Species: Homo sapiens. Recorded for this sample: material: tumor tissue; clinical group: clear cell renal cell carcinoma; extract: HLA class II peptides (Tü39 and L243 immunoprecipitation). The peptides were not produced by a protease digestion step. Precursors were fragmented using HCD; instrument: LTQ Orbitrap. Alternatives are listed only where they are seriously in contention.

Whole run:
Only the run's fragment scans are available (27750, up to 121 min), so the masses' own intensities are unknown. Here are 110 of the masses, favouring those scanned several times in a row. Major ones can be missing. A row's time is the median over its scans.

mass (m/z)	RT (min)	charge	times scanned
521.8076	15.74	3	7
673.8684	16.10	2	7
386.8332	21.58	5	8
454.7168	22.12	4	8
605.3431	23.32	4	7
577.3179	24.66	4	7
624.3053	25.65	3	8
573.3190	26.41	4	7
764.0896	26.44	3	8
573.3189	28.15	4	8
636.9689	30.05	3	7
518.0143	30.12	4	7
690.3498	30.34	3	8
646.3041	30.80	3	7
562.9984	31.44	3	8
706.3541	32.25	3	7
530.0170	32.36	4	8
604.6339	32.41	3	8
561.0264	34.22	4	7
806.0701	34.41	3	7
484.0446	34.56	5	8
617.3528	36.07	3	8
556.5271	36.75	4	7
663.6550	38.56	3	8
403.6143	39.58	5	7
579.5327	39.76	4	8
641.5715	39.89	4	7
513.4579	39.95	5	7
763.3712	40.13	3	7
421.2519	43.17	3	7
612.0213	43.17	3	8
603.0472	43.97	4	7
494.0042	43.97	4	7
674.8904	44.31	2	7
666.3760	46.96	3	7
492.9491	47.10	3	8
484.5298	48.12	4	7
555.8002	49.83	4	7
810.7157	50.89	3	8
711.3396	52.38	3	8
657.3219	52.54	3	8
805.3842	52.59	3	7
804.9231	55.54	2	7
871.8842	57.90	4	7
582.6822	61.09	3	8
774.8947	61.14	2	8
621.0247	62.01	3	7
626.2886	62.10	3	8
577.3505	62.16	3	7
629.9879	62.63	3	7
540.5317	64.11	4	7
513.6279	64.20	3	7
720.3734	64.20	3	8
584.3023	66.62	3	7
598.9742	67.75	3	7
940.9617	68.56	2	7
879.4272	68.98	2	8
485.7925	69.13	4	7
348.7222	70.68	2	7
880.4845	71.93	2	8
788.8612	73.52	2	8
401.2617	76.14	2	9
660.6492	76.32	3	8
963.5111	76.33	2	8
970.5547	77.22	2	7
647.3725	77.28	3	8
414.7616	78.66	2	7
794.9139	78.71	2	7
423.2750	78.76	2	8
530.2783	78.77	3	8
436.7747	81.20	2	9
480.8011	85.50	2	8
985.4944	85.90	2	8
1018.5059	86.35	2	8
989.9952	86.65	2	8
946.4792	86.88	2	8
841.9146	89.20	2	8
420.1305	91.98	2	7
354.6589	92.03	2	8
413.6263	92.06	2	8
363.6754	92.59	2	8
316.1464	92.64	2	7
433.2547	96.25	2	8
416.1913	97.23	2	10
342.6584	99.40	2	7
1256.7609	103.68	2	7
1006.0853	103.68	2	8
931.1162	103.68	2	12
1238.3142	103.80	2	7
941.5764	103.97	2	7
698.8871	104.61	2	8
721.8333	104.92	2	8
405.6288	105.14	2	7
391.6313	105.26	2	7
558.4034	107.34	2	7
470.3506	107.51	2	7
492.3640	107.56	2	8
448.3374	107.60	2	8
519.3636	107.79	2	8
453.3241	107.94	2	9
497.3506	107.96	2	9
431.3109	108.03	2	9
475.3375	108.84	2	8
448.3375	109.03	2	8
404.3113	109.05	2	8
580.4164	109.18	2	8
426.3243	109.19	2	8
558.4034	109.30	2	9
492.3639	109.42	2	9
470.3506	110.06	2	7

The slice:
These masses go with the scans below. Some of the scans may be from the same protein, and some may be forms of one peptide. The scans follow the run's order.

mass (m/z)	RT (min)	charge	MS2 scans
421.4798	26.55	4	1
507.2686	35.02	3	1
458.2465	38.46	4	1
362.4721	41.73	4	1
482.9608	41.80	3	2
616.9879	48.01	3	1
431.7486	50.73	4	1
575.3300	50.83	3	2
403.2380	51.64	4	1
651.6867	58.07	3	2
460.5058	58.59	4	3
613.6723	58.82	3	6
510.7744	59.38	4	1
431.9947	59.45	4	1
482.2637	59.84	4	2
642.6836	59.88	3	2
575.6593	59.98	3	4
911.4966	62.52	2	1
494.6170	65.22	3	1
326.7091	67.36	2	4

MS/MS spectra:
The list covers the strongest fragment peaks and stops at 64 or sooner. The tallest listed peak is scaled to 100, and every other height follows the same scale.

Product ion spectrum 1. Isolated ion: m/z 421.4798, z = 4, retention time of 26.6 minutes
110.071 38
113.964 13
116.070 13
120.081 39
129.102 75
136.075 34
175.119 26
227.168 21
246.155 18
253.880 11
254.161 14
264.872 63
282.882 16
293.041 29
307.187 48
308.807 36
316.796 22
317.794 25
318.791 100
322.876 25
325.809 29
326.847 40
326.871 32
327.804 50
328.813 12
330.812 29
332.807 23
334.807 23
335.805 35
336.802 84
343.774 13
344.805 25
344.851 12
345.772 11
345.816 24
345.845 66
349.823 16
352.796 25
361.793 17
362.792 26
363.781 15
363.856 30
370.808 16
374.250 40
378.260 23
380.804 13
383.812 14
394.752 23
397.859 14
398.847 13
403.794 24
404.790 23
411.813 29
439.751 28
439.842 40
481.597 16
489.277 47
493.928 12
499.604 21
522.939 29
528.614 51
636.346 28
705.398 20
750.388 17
Proposed peptides:
- VSSFRVKENFDKAR	99%
Source protein: Retinol-binding protein 4 (RBP4, P02753)
Annotation:
110.071 38 none
113.964 13 none
116.070 13 none
120.081 39 Imm-F
129.102 75 none
136.075 34 none
175.119 26 y1
227.168 21 none
246.155 18 y2
253.880 11 none
254.161 14 none
264.872 63 none
282.882 16 none
293.041 29 none
307.187 48 none
308.807 36 none
316.796 22 none
317.794 25 none
318.791 100 none
322.876 25 none
325.809 29 none
326.847 40 none
326.871 32 none
327.804 50 none
328.813 12 none
330.812 29 none
332.807 23 none
334.807 23 none
335.805 35 none
336.802 84 none
343.774 13 none
344.805 25 none
344.851 12 none
345.772 11 none
345.816 24 none
345.845 66 none
349.823 16 none
352.796 25 none
361.793 17 none
362.792 26 none
363.781 15 none
363.856 30 none
370.808 16 none
374.250 40 y3
378.260 23 none
380.804 13 none
383.812 14 none
394.752 23 none
397.859 14 none
398.847 13 none
403.794 24 none
404.790 23 none
411.813 29 none
439.751 28 none
439.842 40 none
481.597 16 none
489.277 47 y4
493.928 12 none
499.604 21 y12+++
522.939 29 none
528.614 51 y13+++
636.346 28 y5
705.398 20 none
750.388 17 y6

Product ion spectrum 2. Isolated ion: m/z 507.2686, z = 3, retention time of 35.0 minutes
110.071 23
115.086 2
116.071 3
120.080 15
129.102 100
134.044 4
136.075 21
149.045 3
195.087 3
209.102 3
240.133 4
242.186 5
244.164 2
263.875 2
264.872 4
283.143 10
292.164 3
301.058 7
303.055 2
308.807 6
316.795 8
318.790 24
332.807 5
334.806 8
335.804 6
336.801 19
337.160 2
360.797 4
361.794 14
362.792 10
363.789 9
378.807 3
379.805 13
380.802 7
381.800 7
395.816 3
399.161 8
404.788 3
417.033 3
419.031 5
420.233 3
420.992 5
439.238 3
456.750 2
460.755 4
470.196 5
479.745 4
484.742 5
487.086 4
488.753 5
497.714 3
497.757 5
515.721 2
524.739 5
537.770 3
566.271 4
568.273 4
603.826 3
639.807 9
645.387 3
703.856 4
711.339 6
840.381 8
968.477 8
Proposed peptides:
- LKFYKELQAHGAD	99%
Source protein: Actin-related protein 2/3 complex subunit 2 (ARPC2, O15144)
Annotation:
110.071 23 Imm-H
115.086 2 none
116.071 3 none
120.080 15 Imm-F
129.102 100 none
134.044 4 y1
136.075 21 Imm-Y
149.045 3 none
195.087 3 none
209.102 3 none
240.133 4 none
242.186 5 b2
244.164 2 none
263.875 2 none
264.872 4 none
283.143 10 none
292.164 3 none
301.058 7 none
303.055 2 none
308.807 6 none
316.795 8 none
318.790 24 none
332.807 5 none
334.806 8 none
335.804 6 none
336.801 19 none
337.160 2 internal QAH
360.797 4 none
361.794 14 none
362.792 10 none
363.789 9 none
378.807 3 none
379.805 13 none
380.802 7 none
381.800 7 none
395.816 3 none
399.161 8 y4
404.788 3 none
417.033 3 none
419.031 5 none
420.233 3 none
420.992 5 none
439.238 3 none
456.750 2 none
460.755 4 none
470.196 5 y5
479.745 4 none
484.742 5 y9++
487.086 4 none
488.753 5 none
497.714 3 none
497.757 5 none
515.721 2 none
524.739 5 none
537.770 3 none
566.271 4 y10++
568.273 4 internal FYKE
603.826 3 none
639.807 9 y11++
645.387 3 none
703.856 4 y12++
711.339 6 y7
840.381 8 y8
968.477 8 y9

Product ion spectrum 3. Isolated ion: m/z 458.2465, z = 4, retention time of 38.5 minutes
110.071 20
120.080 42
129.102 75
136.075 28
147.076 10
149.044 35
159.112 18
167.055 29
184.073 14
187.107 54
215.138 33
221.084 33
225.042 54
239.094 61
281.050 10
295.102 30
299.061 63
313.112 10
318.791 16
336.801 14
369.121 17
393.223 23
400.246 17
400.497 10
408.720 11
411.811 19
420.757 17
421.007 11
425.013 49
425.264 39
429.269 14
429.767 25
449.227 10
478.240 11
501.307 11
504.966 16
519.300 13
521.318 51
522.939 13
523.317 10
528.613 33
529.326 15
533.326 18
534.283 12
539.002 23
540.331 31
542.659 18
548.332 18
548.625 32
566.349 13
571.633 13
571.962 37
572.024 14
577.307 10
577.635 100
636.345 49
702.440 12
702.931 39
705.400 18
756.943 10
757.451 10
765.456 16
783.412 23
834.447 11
Compared with scan 1, this peptide measures about 147.07 Da heavier. Shifted by that mass, divided by the ion's charge: scan 1's y2 to 393.22 (y3 here), y3 to 521.32 (y4 here), y4 to 636.35 (y5 here), y5 to 783.41 (y6 here), y12+++ to 548.63 (y13+++ here).
Proposed peptides:
- VSSFRVKENFDKARF	99%
Source protein: Retinol-binding protein 4 (RBP4, P02753)
Annotation:
110.071 20 none
120.080 42 Imm-F
129.102 75 none
136.075 28 none
147.076 10 none
149.044 35 none
159.112 18 a2
167.055 29 none
184.073 14 none
187.107 54 b2
215.138 33 none
221.084 33 none
225.042 54 none
239.094 61 none
281.050 10 none
295.102 30 none
299.061 63 none
313.112 10 none
318.791 16 none
336.801 14 none
369.121 17 none
393.223 23 y3
400.246 17 none
400.497 10 none
408.720 11 none
411.811 19 none
420.757 17 none
421.007 11 none
425.013 49 none
425.264 39 none
429.269 14 none
429.767 25 none
449.227 10 y7++
478.240 11 internal SSFR
501.307 11 none
504.966 16 none
519.300 13 none
521.318 51 y4
522.939 13 none
523.317 10 none
528.613 33 none
529.326 15 none
533.326 18 none
534.283 12 none
539.002 23 none
540.331 31 none
542.659 18 none
548.332 18 none
548.625 32 y13+++
566.349 13 none
571.633 13 none
571.962 37 none
572.024 14 none
577.307 10 b5
577.635 100 y14+++
636.345 49 y5
702.440 12 none
702.931 39 none
705.400 18 none
756.943 10 none
757.451 10 none
765.456 16 none
783.412 23 y6
834.447 11 none

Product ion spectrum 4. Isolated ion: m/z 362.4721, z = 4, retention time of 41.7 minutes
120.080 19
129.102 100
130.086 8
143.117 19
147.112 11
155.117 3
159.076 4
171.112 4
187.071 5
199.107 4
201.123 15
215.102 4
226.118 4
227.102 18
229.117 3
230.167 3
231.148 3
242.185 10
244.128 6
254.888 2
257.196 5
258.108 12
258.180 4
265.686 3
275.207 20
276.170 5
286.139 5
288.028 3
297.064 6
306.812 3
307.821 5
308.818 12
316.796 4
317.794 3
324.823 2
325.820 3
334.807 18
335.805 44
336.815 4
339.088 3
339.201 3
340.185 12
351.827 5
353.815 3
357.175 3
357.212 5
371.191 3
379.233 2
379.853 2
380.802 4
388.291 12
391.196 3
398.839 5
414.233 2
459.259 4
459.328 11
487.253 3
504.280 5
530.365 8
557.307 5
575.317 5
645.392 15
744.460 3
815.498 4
Proposed peptides:
- KDLFKAVDAALKK	99%
Source protein: Kininogen-1 (KNG1, P01042)
Annotation:
120.080 19 Imm-F
129.102 100 y1-H2O
130.086 8 y1-NH3
143.117 19 none
147.112 11 y1
155.117 3 none
159.076 4 none
171.112 4 none
187.071 5 none
199.107 4 none
201.123 15 none
215.102 4 none
226.118 4 b2-H2O
227.102 18 b2-NH3
229.117 3 none
230.167 3 y4++
231.148 3 none
242.185 10 none
244.128 6 b2
254.888 2 none
257.196 5 y2-H2O
258.108 12 internal DAA
258.180 4 y2-NH3
265.686 3 y5++
275.207 20 y2
276.170 5 none
286.139 5 internal AVD
288.028 3 none
297.064 6 none
306.812 3 none
307.821 5 none
308.818 12 none
316.796 4 none
317.794 3 none
324.823 2 none
325.820 3 none
334.807 18 none
335.805 44 none
336.815 4 none
339.088 3 none
339.201 3 b3-H2O
340.185 12 b3-NH3
351.827 5 none
353.815 3 none
357.175 3 internal AVDA
357.212 5 b3
371.191 3 internal DAAL
379.233 2 none
379.853 2 none
380.802 4 none
388.291 12 y3
391.196 3 none
398.839 5 none
414.233 2 internal KAVD
459.259 4 b8++
459.328 11 y4
487.253 3 b4-NH3
504.280 5 b4
530.365 8 y5
557.307 5 none
575.317 5 none
645.392 15 y6
744.460 3 y7
815.498 4 y8

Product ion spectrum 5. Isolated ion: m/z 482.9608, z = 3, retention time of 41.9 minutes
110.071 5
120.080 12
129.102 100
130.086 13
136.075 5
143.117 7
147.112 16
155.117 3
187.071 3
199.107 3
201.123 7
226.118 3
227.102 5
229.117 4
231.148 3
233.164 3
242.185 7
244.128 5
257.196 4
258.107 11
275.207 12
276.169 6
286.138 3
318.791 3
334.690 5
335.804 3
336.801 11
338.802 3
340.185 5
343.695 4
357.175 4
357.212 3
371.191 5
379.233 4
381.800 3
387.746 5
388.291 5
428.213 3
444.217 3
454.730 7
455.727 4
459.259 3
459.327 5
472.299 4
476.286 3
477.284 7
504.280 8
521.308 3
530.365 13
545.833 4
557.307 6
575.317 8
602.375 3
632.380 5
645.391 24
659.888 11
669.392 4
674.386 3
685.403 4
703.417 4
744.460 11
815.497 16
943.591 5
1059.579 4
Same neutral mass as scan 4, at another charge and at about the same time. Shared peaks include scan 4's y1, y2, y3, y4, y5, y6, y7 and y8.
Proposed peptides:
- KDLFKAVDAALKK	99%
Source protein: Kininogen-1 (KNG1, P01042)
Annotation:
110.071 5 none
120.080 12 Imm-F
129.102 100 y1-H2O
130.086 13 y1-NH3
136.075 5 none
143.117 7 none
147.112 16 y1
155.117 3 none
187.071 3 internal DA
199.107 3 none
201.123 7 internal DL-CO
226.118 3 b2-H2O
227.102 5 b2-NH3
229.117 4 internal DL
231.148 3 none
233.164 3 none
242.185 7 internal LK
244.128 5 b2
257.196 4 y2-H2O
258.107 11 internal DAA
275.207 12 y2
276.169 6 internal FK
286.138 3 internal AVD
318.791 3 none
334.690 5 none
335.804 3 none
336.801 11 none
338.802 3 none
340.185 5 b3-NH3
343.695 4 b6-NH3++
357.175 4 internal AVDA
357.212 3 b3
371.191 5 internal DAAL
379.233 4 none
381.800 3 none
387.746 5 none
388.291 5 y3
428.213 3 none
444.217 3 none
454.730 7 none
455.727 4 none
459.259 3 b8++
459.327 5 y4
472.299 4 y9++
476.286 3 a4
477.284 7 parent-NH3+++
504.280 8 b4
521.308 3 none
530.365 13 y5
545.833 4 y10++
557.307 6 none
575.317 8 none
602.375 3 y11++
632.380 5 b5
645.391 24 y6
659.888 11 y12++
669.392 4 none
674.386 3 none
685.403 4 b6-H2O
703.417 4 b6
744.460 11 y7
815.497 16 y8
943.591 5 y9
1059.579 4 b10

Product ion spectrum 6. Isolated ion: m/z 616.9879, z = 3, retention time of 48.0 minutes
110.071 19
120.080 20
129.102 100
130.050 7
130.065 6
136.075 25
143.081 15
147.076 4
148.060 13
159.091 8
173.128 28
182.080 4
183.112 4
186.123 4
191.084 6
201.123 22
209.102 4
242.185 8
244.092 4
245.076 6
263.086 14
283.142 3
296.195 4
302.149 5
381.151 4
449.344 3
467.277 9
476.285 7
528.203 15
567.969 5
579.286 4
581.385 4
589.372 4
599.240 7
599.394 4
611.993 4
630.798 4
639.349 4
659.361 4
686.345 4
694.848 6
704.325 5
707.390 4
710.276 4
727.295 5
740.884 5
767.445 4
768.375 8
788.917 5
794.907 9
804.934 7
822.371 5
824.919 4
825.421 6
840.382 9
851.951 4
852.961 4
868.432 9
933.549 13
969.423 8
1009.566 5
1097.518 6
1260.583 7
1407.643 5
Proposed peptides:
- ISLKFYKELQAHGADE	99%
Source protein: Actin-related protein 2/3 complex subunit 2 (ARPC2, O15144)
Annotation:
110.071 19 Imm-H
120.080 20 Imm-F
129.102 100 none
130.050 7 y1-H2O
130.065 6 none
136.075 25 Imm-Y
143.081 15 none
147.076 4 none
148.060 13 y1
159.091 8 none
173.128 28 a2
182.080 4 none
183.112 4 b2-H2O
186.123 4 none
191.084 6 none
201.123 22 b2
209.102 4 internal AH
242.185 8 internal LK
244.092 4 internal GAD
245.076 6 y2-H2O
263.086 14 y2
283.142 3 none
296.195 4 b3-H2O
302.149 5 none
381.151 4 internal HGAD
449.344 3 none
467.277 9 none
476.285 7 internal SLKF
528.203 15 y5
567.969 5 none
579.286 4 none
581.385 4 none
589.372 4 b5
599.240 7 y6
599.394 4 none
611.993 4 none
630.798 4 y11++
639.349 4 none
659.361 4 none
686.345 4 none
694.848 6 none
704.325 5 y12++
707.390 4 none
710.276 4 y7-NH3
727.295 5 y7
740.884 5 none
767.445 4 none
768.375 8 y13++
788.917 5 none
794.907 9 none
804.934 7 none
822.371 5 y8-H2O
824.919 4 y14++
825.421 6 y14++ 13C
840.382 9 y8
851.951 4 none
852.961 4 none
868.432 9 y15++
933.549 13 none
969.423 8 y9
1009.566 5 b8
1097.518 6 y10
1260.583 7 y11
1407.643 5 y12

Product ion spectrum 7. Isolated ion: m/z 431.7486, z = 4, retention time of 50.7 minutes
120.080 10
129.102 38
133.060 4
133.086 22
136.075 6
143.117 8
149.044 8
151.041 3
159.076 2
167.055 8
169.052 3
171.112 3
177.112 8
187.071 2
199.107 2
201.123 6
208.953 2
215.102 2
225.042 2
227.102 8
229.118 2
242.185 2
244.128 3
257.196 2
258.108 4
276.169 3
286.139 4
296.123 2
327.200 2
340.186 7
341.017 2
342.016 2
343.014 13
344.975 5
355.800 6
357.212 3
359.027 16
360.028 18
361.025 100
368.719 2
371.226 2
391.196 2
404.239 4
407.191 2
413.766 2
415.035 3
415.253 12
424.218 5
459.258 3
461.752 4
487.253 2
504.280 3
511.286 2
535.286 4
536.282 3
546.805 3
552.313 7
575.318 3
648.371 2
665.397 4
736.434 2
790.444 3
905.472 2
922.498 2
Against scan 5, this peptide measures about 277.10 Da heavier. Shared peaks include that scan's b2, b3, b4 and b8++. Moved by the same mass: scan 5's y1 to 424.22 (y3 here), y2 to 552.31 (y4 here), y3 to 665.40 (y5 here), y4 to 736.43 (y6 here), y6 to 922.50 (y8 here).
Proposed peptides:
- KDLFKAVDAALKKYN	99%
Source protein: Kininogen-1 (KNG1, P01042)
Annotation:
120.080 10 Imm-F
129.102 38 none
133.060 4 y1
133.086 22 none
136.075 6 Imm-Y
143.117 8 none
149.044 8 none
151.041 3 none
159.076 2 none
167.055 8 none
169.052 3 none
171.112 3 none
177.112 8 none
187.071 2 none
199.107 2 none
201.123 6 none
208.953 2 none
215.102 2 none
225.042 2 none
227.102 8 b2-NH3
229.118 2 none
242.185 2 none
244.128 3 b2
257.196 2 none
258.108 4 internal DAA
276.169 3 none
286.139 4 internal AVD
296.123 2 y2
327.200 2 none
340.186 7 b3-NH3
341.017 2 none
342.016 2 none
343.014 13 none
344.975 5 none
355.800 6 none
357.212 3 b3
359.027 16 none
360.028 18 none
361.025 100 none
368.719 2 y6++
371.226 2 none
391.196 2 none
404.239 4 y7++
407.191 2 y3-NH3
413.766 2 none
415.035 3 none
415.253 12 none
424.218 5 y3
459.258 3 b8++
461.752 4 y8++
487.253 2 b4-NH3
504.280 3 b4
511.286 2 y9++
535.286 4 y4-NH3
536.282 3 none
546.805 3 y10++
552.313 7 y4
575.318 3 none
648.371 2 y5-NH3
665.397 4 y5
736.434 2 y6
790.444 3 y7-NH3
905.472 2 y8-NH3
922.498 2 y8

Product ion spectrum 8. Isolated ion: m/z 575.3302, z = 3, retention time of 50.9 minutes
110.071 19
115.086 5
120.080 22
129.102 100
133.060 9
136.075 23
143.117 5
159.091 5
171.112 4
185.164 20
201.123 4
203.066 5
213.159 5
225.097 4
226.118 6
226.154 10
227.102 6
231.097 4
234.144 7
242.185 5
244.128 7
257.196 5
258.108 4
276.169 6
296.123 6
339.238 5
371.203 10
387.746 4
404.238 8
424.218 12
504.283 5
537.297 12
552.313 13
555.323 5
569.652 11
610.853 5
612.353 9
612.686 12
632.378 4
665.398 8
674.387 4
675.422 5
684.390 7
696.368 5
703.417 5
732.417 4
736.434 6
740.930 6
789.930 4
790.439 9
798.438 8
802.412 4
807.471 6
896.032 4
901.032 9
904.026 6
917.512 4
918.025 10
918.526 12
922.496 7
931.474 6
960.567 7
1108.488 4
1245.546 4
The same neutral mass as scan 7, in a different charge state and at about the same time. Recurring here: that scan's y1, y2, y3, y4, y5, y6, y7++ and y8.
Proposed peptides:
- KDLFKAVDAALKKYN	99%
Source protein: Kininogen-1 (KNG1, P01042)
Annotation:
110.071 19 none
115.086 5 none
120.080 22 Imm-F
129.102 100 none
133.060 9 y1
136.075 23 Imm-Y
143.117 5 none
159.091 5 none
171.112 4 none
185.164 20 none
201.123 4 none
203.066 5 none
213.159 5 none
225.097 4 none
226.118 6 b2-H2O
226.154 10 none
227.102 6 b2-NH3
231.097 4 none
234.144 7 none
242.185 5 none
244.128 7 b2
257.196 5 none
258.108 4 internal DAA
276.169 6 none
296.123 6 y2
339.238 5 none
371.203 10 none
387.746 4 none
404.238 8 y7++
424.218 12 y3
504.283 5 b4
537.297 12 none
552.313 13 y4
555.323 5 none
569.652 11 parent-NH3+++
610.853 5 y11++
612.353 9 none
612.686 12 none
632.378 4 b5
665.398 8 y5
674.387 4 none
675.422 5 a6
684.390 7 y12++
696.368 5 none
703.417 5 b6
732.417 4 y13-NH3++
736.434 6 y6
740.930 6 y13++
789.930 4 y14-NH3++
790.439 9 y7-NH3
798.438 8 y14++
802.412 4 none
807.471 6 y7
896.032 4 none
901.032 9 none
904.026 6 none
917.512 4 b8
918.025 10 none
918.526 12 none
922.496 7 y8
931.474 6 none
960.567 7 none
1108.488 4 none
1245.546 4 none

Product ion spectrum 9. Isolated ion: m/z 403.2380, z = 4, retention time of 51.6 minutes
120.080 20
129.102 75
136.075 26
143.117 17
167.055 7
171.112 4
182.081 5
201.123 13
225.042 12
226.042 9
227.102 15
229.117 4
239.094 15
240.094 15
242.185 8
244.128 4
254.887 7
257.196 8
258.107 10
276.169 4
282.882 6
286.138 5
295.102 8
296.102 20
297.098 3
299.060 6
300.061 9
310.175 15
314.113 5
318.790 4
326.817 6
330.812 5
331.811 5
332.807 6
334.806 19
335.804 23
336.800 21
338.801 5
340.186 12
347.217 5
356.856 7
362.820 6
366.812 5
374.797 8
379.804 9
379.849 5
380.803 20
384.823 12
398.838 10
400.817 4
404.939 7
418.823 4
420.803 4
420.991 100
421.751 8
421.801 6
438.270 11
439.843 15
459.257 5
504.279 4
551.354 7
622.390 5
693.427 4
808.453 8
Relative to scan 7, this peptide measures about 114.04 Da lighter. The peaks in common include that scan's b2, b4 and b8++. Moved by the same mass: scan 7's y2 to 182.08 (y1 here), y3 to 310.18 (y2 here), y4 to 438.27 (y3 here), y5 to 551.35 (y4 here), y6 to 622.39 (y5 here).
Proposed peptides:
- KDLFKAVDAALKKY	99%
Source protein: Kininogen-1 (KNG1, P01042)
Annotation:
120.080 20 Imm-F
129.102 75 none
136.075 26 Imm-Y
143.117 17 none
167.055 7 none
171.112 4 none
182.081 5 y1
201.123 13 none
225.042 12 none
226.042 9 none
227.102 15 b2-NH3
229.117 4 none
239.094 15 none
240.094 15 none
242.185 8 none
244.128 4 b2
254.887 7 none
257.196 8 none
258.107 10 none
276.169 4 none
282.882 6 none
286.138 5 none
295.102 8 none
296.102 20 none
297.098 3 none
299.060 6 none
300.061 9 none
310.175 15 y2
314.113 5 none
318.790 4 none
326.817 6 none
330.812 5 none
331.811 5 none
332.807 6 none
334.806 19 none
335.804 23 none
336.800 21 none
338.801 5 none
340.186 12 b3-NH3
347.217 5 y6++
356.856 7 none
362.820 6 none
366.812 5 none
374.797 8 none
379.804 9 none
379.849 5 none
380.803 20 none
384.823 12 none
398.838 10 none
400.817 4 none
404.939 7 none
418.823 4 none
420.803 4 none
420.991 100 none
421.751 8 none
421.801 6 none
438.270 11 y3
439.843 15 none
459.257 5 b8++
504.279 4 b4
551.354 7 y4
622.390 5 y5
693.427 4 y6
808.453 8 y7

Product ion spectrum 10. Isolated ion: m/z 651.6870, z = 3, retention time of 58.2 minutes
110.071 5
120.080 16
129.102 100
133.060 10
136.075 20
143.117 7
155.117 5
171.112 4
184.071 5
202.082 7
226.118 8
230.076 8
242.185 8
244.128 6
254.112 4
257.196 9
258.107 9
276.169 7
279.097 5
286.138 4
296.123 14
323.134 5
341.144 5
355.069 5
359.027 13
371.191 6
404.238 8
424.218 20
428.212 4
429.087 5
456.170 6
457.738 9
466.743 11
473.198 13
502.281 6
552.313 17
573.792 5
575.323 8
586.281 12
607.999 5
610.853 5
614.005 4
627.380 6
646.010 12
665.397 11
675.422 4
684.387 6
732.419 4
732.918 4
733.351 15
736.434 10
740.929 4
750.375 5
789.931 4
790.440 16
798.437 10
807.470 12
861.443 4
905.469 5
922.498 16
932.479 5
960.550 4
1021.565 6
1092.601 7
Relative to scan 8, the neutral mass is about 229.07 Da heavier. Shared peaks include that scan's y6, y7, y7++, y8, y11++, y12++, y13++ and y14++. Moved by the same mass: scan 8's b2 to 473.20 (b4 here), b4 to 733.35 (b6 here), b5 to 861.44 (b7 here), b6 to 932.48 (b8 here).
Proposed peptides:
- NDKDLFKAVDAALKKYN	99%
Source protein: Kininogen-1 (KNG1, P01042)
Annotation:
110.071 5 none
120.080 16 Imm-F
129.102 100 none
133.060 10 y1
136.075 20 Imm-Y
143.117 7 internal AV-CO
155.117 5 none
171.112 4 internal AV
184.071 5 none
202.082 7 a2
226.118 8 none
230.076 8 b2
242.185 8 internal LK
244.128 6 internal DK
254.112 4 none
257.196 9 internal KK
258.107 9 internal DAA
276.169 7 internal FK
279.097 5 y2-NH3
286.138 4 internal AVD
296.123 14 y2
323.134 5 none
341.144 5 b3-NH3
355.069 5 none
359.027 13 none
371.191 6 internal DAAL
404.238 8 y7++
424.218 20 y3
428.212 4 none
429.087 5 none
456.170 6 b4-NH3
457.738 9 b8-H2O++
466.743 11 b8++
473.198 13 b4
502.281 6 y9-H2O++
552.313 17 y4
573.792 5 b10++
575.323 8 none
586.281 12 b5
607.999 5 none
610.853 5 y11++
614.005 4 none
627.380 6 none
646.010 12 parent-NH3+++
665.397 11 y5
675.422 4 none
684.387 6 y12++
732.419 4 y13-NH3++
732.918 4 y13-NH3++ 13C
733.351 15 b6
736.434 10 y6
740.929 4 y13++
750.375 5 none
789.931 4 y14-NH3++
790.440 16 y7-NH3
798.437 10 y14++
807.470 12 y7
861.443 4 b7
905.469 5 y8-NH3
922.498 16 y8
932.479 5 b8
960.550 4 none
1021.565 6 y9
1092.601 7 y10

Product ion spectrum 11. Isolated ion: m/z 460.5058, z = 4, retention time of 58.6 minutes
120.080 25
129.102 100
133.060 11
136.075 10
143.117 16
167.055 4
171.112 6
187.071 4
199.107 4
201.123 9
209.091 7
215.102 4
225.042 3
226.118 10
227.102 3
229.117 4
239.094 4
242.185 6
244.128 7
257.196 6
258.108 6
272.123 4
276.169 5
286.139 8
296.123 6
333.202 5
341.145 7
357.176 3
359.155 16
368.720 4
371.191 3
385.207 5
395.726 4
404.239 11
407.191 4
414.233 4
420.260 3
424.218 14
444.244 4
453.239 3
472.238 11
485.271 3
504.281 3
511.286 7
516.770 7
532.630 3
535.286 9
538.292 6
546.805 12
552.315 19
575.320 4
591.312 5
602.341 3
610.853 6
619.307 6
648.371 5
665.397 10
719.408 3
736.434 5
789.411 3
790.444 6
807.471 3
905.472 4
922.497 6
Relative to scan 10, the neutral mass is about 114.05 Da lighter. Shared peaks include scan 10's y3, y4, y5, y6, y7, y7++, y8 and y11++. Shifted by that mass, divided by the ion's charge: scan 10's b4 to 359.16 (b3 here), b5 to 472.24 (b4 here), b6 to 619.31 (b5 here), b10++ to 516.77 (b9++ here).
Proposed peptides:
- DKDLFKAVDAALKKYN	98%
Source protein: Kininogen-1 (KNG1, P01042)
Annotation:
120.080 25 Imm-F
129.102 100 none
133.060 11 y1
136.075 10 Imm-Y
143.117 16 internal AV-CO
167.055 4 none
171.112 6 internal AV
187.071 4 internal DA
199.107 4 none
201.123 9 internal DL-CO
209.091 7 none
215.102 4 internal VD
225.042 3 none
226.118 10 b2-H2O
227.102 3 b2-NH3
229.117 4 internal DL
239.094 4 none
242.185 6 internal LK
244.128 7 b2
257.196 6 internal KK
258.108 6 internal DAA
272.123 4 none
276.169 5 internal FK
286.139 8 internal AVD
296.123 6 y2
333.202 5 y5++
341.145 7 b3-H2O
357.176 3 internal AVDA
359.155 16 b3
368.720 4 y6++
371.191 3 internal DAAL
385.207 5 none
395.726 4 y7-NH3++
404.239 11 y7++
407.191 4 y3-NH3
414.233 4 internal KAVD
420.260 3 internal KKY
424.218 14 y3
444.244 4 a4
453.239 3 y8-NH3++
472.238 11 b4
485.271 3 none
504.281 3 internal KDLF
511.286 7 y9++
516.770 7 b9++
532.630 3 y14+++
535.286 9 y4-NH3
538.292 6 y10-NH3++
546.805 12 y10++
552.315 19 y4
575.320 4 none
591.312 5 a5
602.341 3 y11-NH3++
610.853 6 y11++
619.307 6 b5
648.371 5 y5-NH3
665.397 10 y5
719.408 3 y6-NH3
736.434 5 y6
789.411 3 none
790.444 6 y7-NH3
807.471 3 y7
905.472 4 y8-NH3
922.497 6 y8

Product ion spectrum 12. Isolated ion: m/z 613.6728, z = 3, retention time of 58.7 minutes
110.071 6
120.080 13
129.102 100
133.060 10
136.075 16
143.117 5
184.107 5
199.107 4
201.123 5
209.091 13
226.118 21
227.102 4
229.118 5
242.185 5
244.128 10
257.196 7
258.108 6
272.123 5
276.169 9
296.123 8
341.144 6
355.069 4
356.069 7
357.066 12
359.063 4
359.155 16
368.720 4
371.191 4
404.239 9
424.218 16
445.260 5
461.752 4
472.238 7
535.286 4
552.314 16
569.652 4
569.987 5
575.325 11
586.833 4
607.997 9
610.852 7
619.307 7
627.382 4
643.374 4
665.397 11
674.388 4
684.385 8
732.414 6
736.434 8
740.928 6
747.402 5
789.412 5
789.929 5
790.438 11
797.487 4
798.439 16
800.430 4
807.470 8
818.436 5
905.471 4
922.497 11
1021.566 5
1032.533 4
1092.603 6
The same neutral mass as scan 11, at another charge and at about the same time. The peaks in common include scan 11's y4, y5, y6, y6++, y7, y7++, y8 and y11++.
Proposed peptides:
- DKDLFKAVDAALKKYN	99%
Source protein: Kininogen-1 (KNG1, P01042)
Annotation:
110.071 6 none
120.080 13 Imm-F
129.102 100 none
133.060 10 y1
136.075 16 Imm-Y
143.117 5 none
184.107 5 none
199.107 4 none
201.123 5 internal DL-CO
209.091 13 none
226.118 21 b2-H2O
227.102 4 b2-NH3
229.118 5 internal DL
242.185 5 internal LK
244.128 10 b2
257.196 7 internal KK
258.108 6 internal DAA
272.123 5 none
276.169 9 internal FK
296.123 8 y2
341.144 6 b3-H2O
355.069 4 none
356.069 7 none
357.066 12 none
359.063 4 none
359.155 16 b3
368.720 4 y6++
371.191 4 internal DAAL
404.239 9 y7++
424.218 16 y3
445.260 5 none
461.752 4 y8++
472.238 7 b4
535.286 4 y4-NH3
552.314 16 y4
569.652 4 none
569.987 5 none
575.325 11 y15+++
586.833 4 none
607.997 9 parent-NH3+++
610.852 7 y11++
619.307 7 b5
627.382 4 none
643.374 4 none
665.397 11 y5
674.388 4 none
684.385 8 y12++
732.414 6 y13-NH3++
736.434 8 y6
740.928 6 y13++
747.402 5 b6
789.412 5 none
789.929 5 y14-NH3++
790.438 11 y7-NH3
797.487 4 none
798.439 16 y14++
800.430 4 b7-H2O
807.470 8 y7
818.436 5 b7
905.471 4 y8-NH3
922.497 11 y8
1021.566 5 y9
1032.533 4 b9
1092.603 6 y10

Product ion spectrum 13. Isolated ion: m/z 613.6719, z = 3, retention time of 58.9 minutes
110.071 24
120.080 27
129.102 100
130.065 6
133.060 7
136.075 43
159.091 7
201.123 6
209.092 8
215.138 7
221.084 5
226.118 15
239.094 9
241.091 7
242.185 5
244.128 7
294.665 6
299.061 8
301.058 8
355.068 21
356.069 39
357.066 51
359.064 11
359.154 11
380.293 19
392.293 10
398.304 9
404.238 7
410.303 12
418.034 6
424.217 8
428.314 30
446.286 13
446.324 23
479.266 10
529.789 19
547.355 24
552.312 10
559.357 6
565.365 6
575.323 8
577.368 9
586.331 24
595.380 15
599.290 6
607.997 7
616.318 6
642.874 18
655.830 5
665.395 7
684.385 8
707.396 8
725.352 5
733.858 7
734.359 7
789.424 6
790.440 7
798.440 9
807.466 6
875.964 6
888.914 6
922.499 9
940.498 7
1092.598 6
Same neutral mass as scan 11, at another charge and at about the same time. The peaks in common include that scan's b3, y1, y3, y4, y5, y7, y7++ and y8.
Proposed peptides:
- DKDLFKAVDAALKKYN	99%
Source protein: Kininogen-1 (KNG1, P01042)
Annotation:
110.071 24 none
120.080 27 Imm-F
129.102 100 none
130.065 6 none
133.060 7 y1
136.075 43 Imm-Y
159.091 7 none
201.123 6 none
209.092 8 none
215.138 7 none
221.084 5 none
226.118 15 b2-H2O
239.094 9 none
241.091 7 none
242.185 5 none
244.128 7 b2
294.665 6 none
299.061 8 none
301.058 8 none
355.068 21 none
356.069 39 none
357.066 51 none
359.064 11 none
359.154 11 b3
380.293 19 none
392.293 10 none
398.304 9 none
404.238 7 y7++
410.303 12 none
418.034 6 none
424.217 8 y3
428.314 30 none
446.286 13 none
446.324 23 none
479.266 10 none
529.789 19 none
547.355 24 none
552.312 10 y4
559.357 6 none
565.365 6 none
575.323 8 y15+++
577.368 9 none
586.331 24 none
595.380 15 none
599.290 6 none
607.997 7 parent-NH3+++
616.318 6 none
642.874 18 none
655.830 5 none
665.395 7 y5
684.385 8 y12++
707.396 8 none
725.352 5 none
733.858 7 none
734.359 7 none
789.424 6 none
790.440 7 y7-NH3
798.440 9 y14++
807.466 6 y7
875.964 6 none
888.914 6 none
922.499 9 y8
940.498 7 none
1092.598 6 y10

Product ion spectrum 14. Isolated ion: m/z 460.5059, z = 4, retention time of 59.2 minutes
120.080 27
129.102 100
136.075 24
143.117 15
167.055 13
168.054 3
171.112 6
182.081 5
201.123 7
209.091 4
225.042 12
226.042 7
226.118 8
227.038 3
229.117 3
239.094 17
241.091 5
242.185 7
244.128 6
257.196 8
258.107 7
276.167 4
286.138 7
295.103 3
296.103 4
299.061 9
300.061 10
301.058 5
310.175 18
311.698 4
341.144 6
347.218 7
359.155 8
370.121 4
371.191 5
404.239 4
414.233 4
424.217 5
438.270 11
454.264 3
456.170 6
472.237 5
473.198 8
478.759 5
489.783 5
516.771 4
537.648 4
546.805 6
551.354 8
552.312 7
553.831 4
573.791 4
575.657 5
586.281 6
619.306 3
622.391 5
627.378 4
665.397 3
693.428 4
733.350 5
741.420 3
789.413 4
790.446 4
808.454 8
Relative to scan 10, this peptide measures about 114.04 Da lighter. Shared peaks include scan 10's b4, b5, b6 and b10++. Moved by the same mass: that scan's y2 to 182.08 (y1 here), y3 to 310.18 (y2 here), y4 to 438.27 (y3 here), y5 to 551.35 (y4 here), y6 to 622.39 (y5 here).
Proposed peptides:
- NDKDLFKAVDAALKKY	99%
Source protein: Kininogen-1 (KNG1, P01042)
Annotation:
120.080 27 Imm-F
129.102 100 none
136.075 24 Imm-Y
143.117 15 none
167.055 13 none
168.054 3 none
171.112 6 none
182.081 5 y1
201.123 7 none
209.091 4 none
225.042 12 none
226.042 7 none
226.118 8 none
227.038 3 none
229.117 3 none
239.094 17 none
241.091 5 none
242.185 7 none
244.128 6 none
257.196 8 none
258.107 7 internal DAA
276.167 4 none
286.138 7 internal AVD
295.103 3 none
296.103 4 none
299.061 9 none
300.061 10 none
301.058 5 none
310.175 18 y2
311.698 4 y5++
341.144 6 b3-NH3
347.218 7 y6++
359.155 8 internal DKD
370.121 4 none
371.191 5 internal DAAL
404.239 4 none
414.233 4 internal KAVD
424.217 5 none
438.270 11 y3
454.264 3 y8++
456.170 6 b4-NH3
472.237 5 internal DKDL
473.198 8 b4
478.759 5 none
489.783 5 y9++
516.771 4 none
537.648 4 none
546.805 6 none
551.354 8 y4
552.312 7 none
553.831 4 y10++
573.791 4 b10++
575.657 5 y15+++
586.281 6 b5
619.306 3 none
622.391 5 y5
627.378 4 none
665.397 3 none
693.428 4 y6
733.350 5 b6
741.420 3 y13++
789.413 4 none
790.446 4 y7-H2O
808.454 8 y7

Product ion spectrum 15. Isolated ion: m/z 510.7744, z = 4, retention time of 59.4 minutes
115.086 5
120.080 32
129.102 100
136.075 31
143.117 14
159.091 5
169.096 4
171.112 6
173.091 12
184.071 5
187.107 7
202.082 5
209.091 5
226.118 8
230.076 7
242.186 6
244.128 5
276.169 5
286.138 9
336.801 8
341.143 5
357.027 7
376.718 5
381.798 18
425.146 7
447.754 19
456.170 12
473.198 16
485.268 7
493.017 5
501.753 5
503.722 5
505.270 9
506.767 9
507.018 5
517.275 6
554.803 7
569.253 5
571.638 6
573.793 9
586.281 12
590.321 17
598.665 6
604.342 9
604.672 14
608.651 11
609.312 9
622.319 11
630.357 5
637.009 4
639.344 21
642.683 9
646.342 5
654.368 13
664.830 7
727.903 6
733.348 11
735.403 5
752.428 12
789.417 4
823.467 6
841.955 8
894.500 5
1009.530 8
Relative to scan 10, this peptide measures about 87.03 Da heavier. Shared peaks include scan 10's b2, b4, b5, b6 and b10++. Shifted by that mass, divided by the ion's charge: that scan's y4 to 639.34 (y5 here), y5 to 752.43 (y6 here), y6 to 823.47 (y7 here), y7 to 894.50 (y8 here), y7++ to 447.75 (y8++ here).
Proposed peptides:
- NDKDLFKAVDAALKKYNS	99%
Source protein: Kininogen-1 (KNG1, P01042)
Annotation:
115.086 5 none
120.080 32 Imm-F
129.102 100 none
136.075 31 Imm-Y
143.117 14 internal AV-CO
159.091 5 none
169.096 4 none
171.112 6 internal AV
173.091 12 none
184.071 5 none
187.107 7 none
202.082 5 a2
209.091 5 none
226.118 8 none
230.076 7 b2
242.186 6 internal LK
244.128 5 internal DK
276.169 5 internal FK
286.138 9 internal AVD
336.801 8 none
341.143 5 b3-NH3
357.027 7 none
376.718 5 y6++
381.798 18 none
425.146 7 none
447.754 19 y8++
456.170 12 b4-NH3
473.198 16 b4
485.268 7 none
493.017 5 none
501.753 5 none
503.722 5 none
505.270 9 y9++
506.767 9 none
507.018 5 none
517.275 6 none
554.803 7 y10++
569.253 5 b5-NH3
571.638 6 none
573.793 9 b10++
586.281 12 b5
590.321 17 y11++
598.665 6 none
604.342 9 y16+++
604.672 14 y16+++ 13C
608.651 11 none
609.312 9 b11++
622.319 11 y5-NH3
630.357 5 none
637.009 4 none
639.344 21 y5
642.683 9 y17+++
646.342 5 none
654.368 13 y12++
664.830 7 none
727.903 6 y13++
733.348 11 b6
735.403 5 y6-NH3
752.428 12 y6
789.417 4 none
823.467 6 y7
841.955 8 y15++
894.500 5 y8
1009.530 8 y9

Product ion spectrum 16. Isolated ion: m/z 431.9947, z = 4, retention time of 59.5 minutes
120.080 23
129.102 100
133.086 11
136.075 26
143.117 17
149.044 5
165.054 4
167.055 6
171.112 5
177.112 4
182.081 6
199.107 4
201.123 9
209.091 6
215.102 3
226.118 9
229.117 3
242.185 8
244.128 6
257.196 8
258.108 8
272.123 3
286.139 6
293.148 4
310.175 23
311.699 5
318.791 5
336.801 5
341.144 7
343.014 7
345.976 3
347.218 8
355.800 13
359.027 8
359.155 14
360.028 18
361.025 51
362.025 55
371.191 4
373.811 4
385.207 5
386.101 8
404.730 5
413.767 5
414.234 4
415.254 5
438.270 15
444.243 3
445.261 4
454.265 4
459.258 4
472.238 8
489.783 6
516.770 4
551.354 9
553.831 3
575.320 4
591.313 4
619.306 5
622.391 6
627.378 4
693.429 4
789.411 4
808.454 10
Compared with scan 13, this peptide measures about 114.04 Da lighter. Recurring here: that scan's b2 and b3. Moved by the same mass, divided by the ion's charge: scan 13's y3 to 310.18 (y2 here), y4 to 438.27 (y3 here), y5 to 551.35 (y4 here), y7 to 693.43 (y6 here), y7++ to 347.22 (y6++ here).
Proposed peptides:
- DKDLFKAVDAALKKY	99%
Source protein: Kininogen-1 (KNG1, P01042)
Annotation:
120.080 23 Imm-F
129.102 100 none
133.086 11 none
136.075 26 Imm-Y
143.117 17 none
149.044 5 none
165.054 4 none
167.055 6 none
171.112 5 none
177.112 4 none
182.081 6 y1
199.107 4 none
201.123 9 none
209.091 6 none
215.102 3 none
226.118 9 b2-H2O
229.117 3 none
242.185 8 none
244.128 6 b2
257.196 8 none
258.108 8 internal DAA
272.123 3 none
286.139 6 internal AVD
293.148 4 y2-NH3
310.175 23 y2
311.699 5 y5++
318.791 5 none
336.801 5 none
341.144 7 b3-H2O
343.014 7 none
345.976 3 none
347.218 8 y6++
355.800 13 none
359.027 8 none
359.155 14 b3
360.028 18 none
361.025 51 none
362.025 55 none
371.191 4 internal DAAL
373.811 4 none
385.207 5 none
386.101 8 none
404.730 5 y7++
413.767 5 none
414.234 4 internal KAVD
415.254 5 none
438.270 15 y3
444.243 3 a4
445.261 4 y8-H2O++
454.265 4 y8++
459.258 4 b8++
472.238 8 b4
489.783 6 y9++
516.770 4 b9++
551.354 9 y4
553.831 3 y10++
575.320 4 none
591.313 4 a5
619.306 5 b5
622.391 6 y5
627.378 4 none
693.429 4 y6
789.411 4 none
808.454 10 y7

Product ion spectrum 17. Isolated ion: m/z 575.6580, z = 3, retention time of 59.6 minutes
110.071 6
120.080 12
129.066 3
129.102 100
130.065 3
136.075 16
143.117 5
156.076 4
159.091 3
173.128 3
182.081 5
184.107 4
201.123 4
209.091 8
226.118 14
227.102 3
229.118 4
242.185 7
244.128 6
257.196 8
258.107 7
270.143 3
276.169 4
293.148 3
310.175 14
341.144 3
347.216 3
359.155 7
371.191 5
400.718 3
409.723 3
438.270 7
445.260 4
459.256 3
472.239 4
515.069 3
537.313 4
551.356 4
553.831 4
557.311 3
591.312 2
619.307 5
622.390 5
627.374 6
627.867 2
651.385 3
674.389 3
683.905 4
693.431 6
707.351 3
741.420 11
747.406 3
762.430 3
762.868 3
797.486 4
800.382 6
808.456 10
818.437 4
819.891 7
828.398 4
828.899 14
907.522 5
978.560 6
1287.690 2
Same neutral mass as scan 16, at another charge and at about the same time. Recurring here: that scan's y2, y3, y4, y5, y6, y6++, y7 and y10++.
Proposed peptides:
- DKDLFKAVDAALKKY	99%
Source protein: Kininogen-1 (KNG1, P01042)
Annotation:
110.071 6 none
120.080 12 Imm-F
129.066 3 none
129.102 100 none
130.065 3 none
136.075 16 Imm-Y
143.117 5 none
156.076 4 none
159.091 3 none
173.128 3 none
182.081 5 y1
184.107 4 none
201.123 4 internal DL-CO
209.091 8 none
226.118 14 b2-H2O
227.102 3 b2-NH3
229.118 4 internal DL
242.185 7 internal LK
244.128 6 b2
257.196 8 internal KK
258.107 7 internal DAA
270.143 3 none
276.169 4 internal FK
293.148 3 y2-NH3
310.175 14 y2
341.144 3 b3-H2O
347.216 3 y6++
359.155 7 b3
371.191 5 internal DAAL
400.718 3 b7-H2O++
409.723 3 b7++
438.270 7 y3
445.260 4 y8-H2O++
459.256 3 b8++
472.239 4 b4
515.069 3 none
537.313 4 y14+++
551.356 4 y4
553.831 4 y10++
557.311 3 none
591.312 2 a5
619.307 5 b5
622.390 5 y5
627.374 6 none
627.867 2 none
651.385 3 none
674.389 3 none
683.905 4 y12++
693.431 6 y6
707.351 3 none
741.420 11 y13++
747.406 3 b6
762.430 3 none
762.868 3 none
797.486 4 none
800.382 6 none
808.456 10 y7
818.437 4 b7
819.891 7 none
828.398 4 none
828.899 14 none
907.522 5 y8
978.560 6 y9
1287.690 2 b12

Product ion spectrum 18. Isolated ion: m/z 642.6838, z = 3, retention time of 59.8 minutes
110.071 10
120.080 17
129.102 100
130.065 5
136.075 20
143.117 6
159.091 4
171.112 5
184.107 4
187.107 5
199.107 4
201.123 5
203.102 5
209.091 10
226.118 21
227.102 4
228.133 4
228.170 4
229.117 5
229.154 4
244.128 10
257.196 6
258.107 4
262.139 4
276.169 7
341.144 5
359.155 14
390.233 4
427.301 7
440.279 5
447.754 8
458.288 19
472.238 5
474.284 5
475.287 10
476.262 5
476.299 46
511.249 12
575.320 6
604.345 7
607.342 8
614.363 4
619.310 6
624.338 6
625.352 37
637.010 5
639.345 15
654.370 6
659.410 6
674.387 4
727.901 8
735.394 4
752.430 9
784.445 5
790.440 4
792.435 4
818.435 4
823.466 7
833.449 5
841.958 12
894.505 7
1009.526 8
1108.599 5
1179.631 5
Compared with scan 12, this peptide measures about 87.03 Da heavier. The peaks in common include scan 12's b2, b3, b4, b5 and b7. Shifted by that mass: scan 12's y3 to 511.25 (y4 here), y4 to 639.35 (y5 here), y5 to 752.43 (y6 here), y6 to 823.47 (y7 here), y7 to 894.51 (y8 here).
Proposed peptides:
- DKDLFKAVDAALKKYNS	99%
Source protein: Kininogen-1 (KNG1, P01042)
Annotation:
110.071 10 none
120.080 17 Imm-F
129.102 100 none
130.065 5 none
136.075 20 Imm-Y
143.117 6 none
159.091 4 none
171.112 5 none
184.107 4 none
187.107 5 none
199.107 4 none
201.123 5 none
203.102 5 none
209.091 10 none
226.118 21 b2-H2O
227.102 4 b2-NH3
228.133 4 none
228.170 4 none
229.117 5 none
229.154 4 none
244.128 10 b2
257.196 6 none
258.107 4 internal DAA
262.139 4 none
276.169 7 none
341.144 5 b3-H2O
359.155 14 b3
390.233 4 none
427.301 7 none
440.279 5 none
447.754 8 y8++
458.288 19 none
472.238 5 b4
474.284 5 none
475.287 10 none
476.262 5 none
476.299 46 none
511.249 12 y4
575.320 6 none
604.345 7 none
607.342 8 none
614.363 4 none
619.310 6 b5
624.338 6 none
625.352 37 none
637.010 5 parent-NH3+++
639.345 15 y5
654.370 6 y12++
659.410 6 none
674.387 4 none
727.901 8 y13++
735.394 4 y6-NH3
752.430 9 y6
784.445 5 y14++
790.440 4 a7
792.435 4 none
818.435 4 b7
823.466 7 y7
833.449 5 y15-NH3++
841.958 12 y15++
894.505 7 y8
1009.526 8 y9
1108.599 5 y10
1179.631 5 y11

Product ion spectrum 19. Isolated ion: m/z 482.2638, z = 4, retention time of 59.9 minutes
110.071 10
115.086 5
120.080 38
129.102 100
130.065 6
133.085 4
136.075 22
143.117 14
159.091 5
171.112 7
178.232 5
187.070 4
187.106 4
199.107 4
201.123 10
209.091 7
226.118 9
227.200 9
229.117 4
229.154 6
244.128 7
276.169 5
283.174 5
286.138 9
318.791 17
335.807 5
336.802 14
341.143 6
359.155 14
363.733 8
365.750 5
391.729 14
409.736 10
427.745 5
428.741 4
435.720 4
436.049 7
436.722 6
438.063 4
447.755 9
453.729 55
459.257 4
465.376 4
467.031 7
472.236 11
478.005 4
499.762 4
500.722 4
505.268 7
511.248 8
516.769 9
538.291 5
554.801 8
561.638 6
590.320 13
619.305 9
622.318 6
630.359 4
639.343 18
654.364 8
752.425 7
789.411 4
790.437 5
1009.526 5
Same neutral mass as scan 18, at another charge and at about the same time. The peaks in common include that scan's b4, b5, y4, y5, y6, y8++, y9 and y12++.
Proposed peptides:
- DKDLFKAVDAALKKYNS	99%
Source protein: Kininogen-1 (KNG1, P01042)
Annotation:
110.071 10 none
115.086 5 none
120.080 38 Imm-F
129.102 100 none
130.065 6 none
133.085 4 none
136.075 22 Imm-Y
143.117 14 none
159.091 5 none
171.112 7 none
178.232 5 none
187.070 4 none
187.106 4 none
199.107 4 none
201.123 10 none
209.091 7 none
226.118 9 b2-H2O
227.200 9 none
229.117 4 none
229.154 6 none
244.128 7 b2
276.169 5 none
283.174 5 none
286.138 9 internal AVD
318.791 17 none
335.807 5 none
336.802 14 none
341.143 6 b3-H2O
359.155 14 b3
363.733 8 none
365.750 5 none
391.729 14 none
409.736 10 none
427.745 5 none
428.741 4 none
435.720 4 none
436.049 7 none
436.722 6 none
438.063 4 none
447.755 9 y8++
453.729 55 none
459.257 4 b8++
465.376 4 none
467.031 7 none
472.236 11 b4
478.005 4 parent-NH3++++
499.762 4 none
500.722 4 none
505.268 7 y9++
511.248 8 y4
516.769 9 b9++
538.291 5 none
554.801 8 y10++
561.638 6 y15+++
590.320 13 y11++
619.305 9 b5
622.318 6 y5-NH3
630.359 4 none
639.343 18 y5
654.364 8 y12++
752.425 7 y6
789.411 4 none
790.437 5 none
1009.526 5 y9

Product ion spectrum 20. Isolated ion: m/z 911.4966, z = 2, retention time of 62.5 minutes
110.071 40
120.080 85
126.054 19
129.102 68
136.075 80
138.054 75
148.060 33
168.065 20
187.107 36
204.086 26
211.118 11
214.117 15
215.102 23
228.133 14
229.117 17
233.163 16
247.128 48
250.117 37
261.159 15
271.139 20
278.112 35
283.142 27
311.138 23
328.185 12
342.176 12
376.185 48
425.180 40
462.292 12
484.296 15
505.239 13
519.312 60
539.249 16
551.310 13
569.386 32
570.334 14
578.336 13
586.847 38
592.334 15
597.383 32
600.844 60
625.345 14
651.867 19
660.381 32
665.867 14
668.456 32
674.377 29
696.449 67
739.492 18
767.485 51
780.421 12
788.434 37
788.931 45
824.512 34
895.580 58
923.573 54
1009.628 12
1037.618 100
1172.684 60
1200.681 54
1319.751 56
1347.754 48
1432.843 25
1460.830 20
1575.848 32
Proposed peptides:
- ARKQIVAGVNYFLDVE	99%
Source protein: Cystatin-C (CST3, P01034)
Annotation:
110.071 40 none
120.080 85 Imm-F
126.054 19 none
129.102 68 none
136.075 80 Imm-Y
138.054 75 none
148.060 33 y1
168.065 20 none
187.107 36 internal DV-CO
204.086 26 none
211.118 11 b2-NH3
214.117 15 internal VN
215.102 23 internal DV
228.133 14 internal VAG
229.117 17 y2-H2O
233.163 16 internal FL-CO
247.128 48 y2
250.117 37 internal NY-CO
261.159 15 internal FL
271.139 20 internal GVN
278.112 35 internal NY
283.142 27 internal YF-CO
311.138 23 internal YF
328.185 12 internal LDV
342.176 12 internal AGVN
376.185 48 internal FLD
425.180 40 internal NYF
462.292 12 b9++
484.296 15 b4
505.239 13 none
519.312 60 b10++
539.249 16 internal YFLD
551.310 13 none
569.386 32 a5
570.334 14 none
578.336 13 none
586.847 38 none
592.334 15 b11-NH3++
597.383 32 b5
600.844 60 b11++
625.345 14 none
651.867 19 none
660.381 32 none
665.867 14 b12-NH3++
668.456 32 a6
674.377 29 b12++
696.449 67 b6
739.492 18 a7
767.485 51 b7
780.421 12 none
788.434 37 b14++
788.931 45 b14++ 13C
824.512 34 b8
895.580 58 a9
923.573 54 b9
1009.628 12 a10
1037.618 100 b10
1172.684 60 a11
1200.681 54 b11
1319.751 56 a12
1347.754 48 b12
1432.843 25 a13
1460.830 20 b13
1575.848 32 b14

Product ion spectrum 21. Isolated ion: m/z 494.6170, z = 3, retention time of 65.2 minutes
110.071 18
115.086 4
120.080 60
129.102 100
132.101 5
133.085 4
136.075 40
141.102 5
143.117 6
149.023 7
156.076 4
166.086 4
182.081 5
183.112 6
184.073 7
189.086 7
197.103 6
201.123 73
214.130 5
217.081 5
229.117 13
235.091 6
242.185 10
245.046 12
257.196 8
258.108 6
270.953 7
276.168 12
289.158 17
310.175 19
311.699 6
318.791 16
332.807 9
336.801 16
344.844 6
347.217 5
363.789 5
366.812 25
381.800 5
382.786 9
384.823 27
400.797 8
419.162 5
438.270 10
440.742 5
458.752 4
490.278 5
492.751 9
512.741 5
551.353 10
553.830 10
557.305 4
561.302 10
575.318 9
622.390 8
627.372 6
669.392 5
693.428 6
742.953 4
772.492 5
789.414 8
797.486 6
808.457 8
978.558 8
Against scan 9, this peptide measures about 128.09 Da lighter. The peaks in common include scan 9's y1, y2, y3, y4, y5, y6, y6++ and y7.
Proposed peptides:
- DLFKAVDAALKKY	99%
Source protein: Kininogen-1 (KNG1, P01042)
Annotation:
110.071 18 none
115.086 4 none
120.080 60 Imm-F
129.102 100 none
132.101 5 none
133.085 4 none
136.075 40 Imm-Y
141.102 5 none
143.117 6 none
149.023 7 none
156.076 4 none
166.086 4 none
182.081 5 y1
183.112 6 none
184.073 7 none
189.086 7 none
197.103 6 none
201.123 73 a2
214.130 5 none
217.081 5 none
229.117 13 b2
235.091 6 none
242.185 10 none
245.046 12 none
257.196 8 none
258.108 6 internal DAA
270.953 7 none
276.168 12 none
289.158 17 none
310.175 19 y2
311.699 6 y5++
318.791 16 none
332.807 9 none
336.801 16 none
344.844 6 none
347.217 5 y6++
363.789 5 none
366.812 25 none
381.800 5 none
382.786 9 none
384.823 27 none
400.797 8 none
419.162 5 none
438.270 10 y3
440.742 5 none
458.752 4 none
490.278 5 none
492.751 9 none
512.741 5 none
551.353 10 y4
553.830 10 y10++
557.305 4 b5-H2O
561.302 10 none
575.318 9 b5
622.390 8 y5
627.372 6 none
669.392 5 none
693.428 6 y6
742.953 4 none
772.492 5 none
789.414 8 b7
797.486 6 none
808.457 8 y7
978.558 8 y9

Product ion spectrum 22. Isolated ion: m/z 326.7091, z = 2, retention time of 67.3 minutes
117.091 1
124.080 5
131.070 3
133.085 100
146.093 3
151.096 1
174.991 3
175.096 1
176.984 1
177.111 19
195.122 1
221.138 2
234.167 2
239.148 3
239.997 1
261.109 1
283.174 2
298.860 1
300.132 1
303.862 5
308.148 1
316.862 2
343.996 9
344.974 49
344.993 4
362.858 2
Proposed peptides: unidentified

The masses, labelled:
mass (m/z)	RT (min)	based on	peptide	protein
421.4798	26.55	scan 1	VSSFRVKENFDKAR	RBP4
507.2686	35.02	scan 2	LKFYKELQAHGAD	ARPC2
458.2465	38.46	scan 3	VSSFRVKENFDKARF	RBP4
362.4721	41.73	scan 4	KDLFKAVDAALKK	KNG1
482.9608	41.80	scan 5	KDLFKAVDAALKK	KNG1
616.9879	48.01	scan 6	ISLKFYKELQAHGADE	ARPC2
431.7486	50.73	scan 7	KDLFKAVDAALKKYN	KNG1
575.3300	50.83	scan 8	KDLFKAVDAALKKYN	KNG1
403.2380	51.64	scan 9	KDLFKAVDAALKKY	KNG1
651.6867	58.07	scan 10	NDKDLFKAVDAALKKYN	KNG1
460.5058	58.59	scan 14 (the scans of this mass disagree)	NDKDLFKAVDAALKKY	KNG1
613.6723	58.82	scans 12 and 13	DKDLFKAVDAALKKYN	KNG1
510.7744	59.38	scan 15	NDKDLFKAVDAALKKYNS	KNG1
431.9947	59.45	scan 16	DKDLFKAVDAALKKY	KNG1
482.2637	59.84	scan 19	DKDLFKAVDAALKKYNS	KNG1
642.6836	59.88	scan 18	DKDLFKAVDAALKKYNS	KNG1
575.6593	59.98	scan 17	DKDLFKAVDAALKKY	KNG1
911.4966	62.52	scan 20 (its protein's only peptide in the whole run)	ARKQIVAGVNYFLDVE	CST3 (rests on one peptide)
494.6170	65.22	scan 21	DLFKAVDAALKKY	KNG1
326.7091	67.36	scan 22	not assigned	-

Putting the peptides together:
- Scans 1 and 3: 2 peptides of Retinol-binding protein 4 (RBP4, P02753). These scans cover residues 24-38 of its 201 residues.
- Scans 2 and 6: 2 peptides of Actin-related protein 2/3 complex subunit 2 (ARPC2, O15144). These scans cover residues 59-74 of its 300 residues.
- Scans 4, 5, 7, 8, 9, 10, 11, 12, 13, 14, 15, 16, 17, 18, 19 and 21: 10 peptides of Kininogen-1 (KNG1, P01042). These scans cover residues 29-46 of its 644 residues.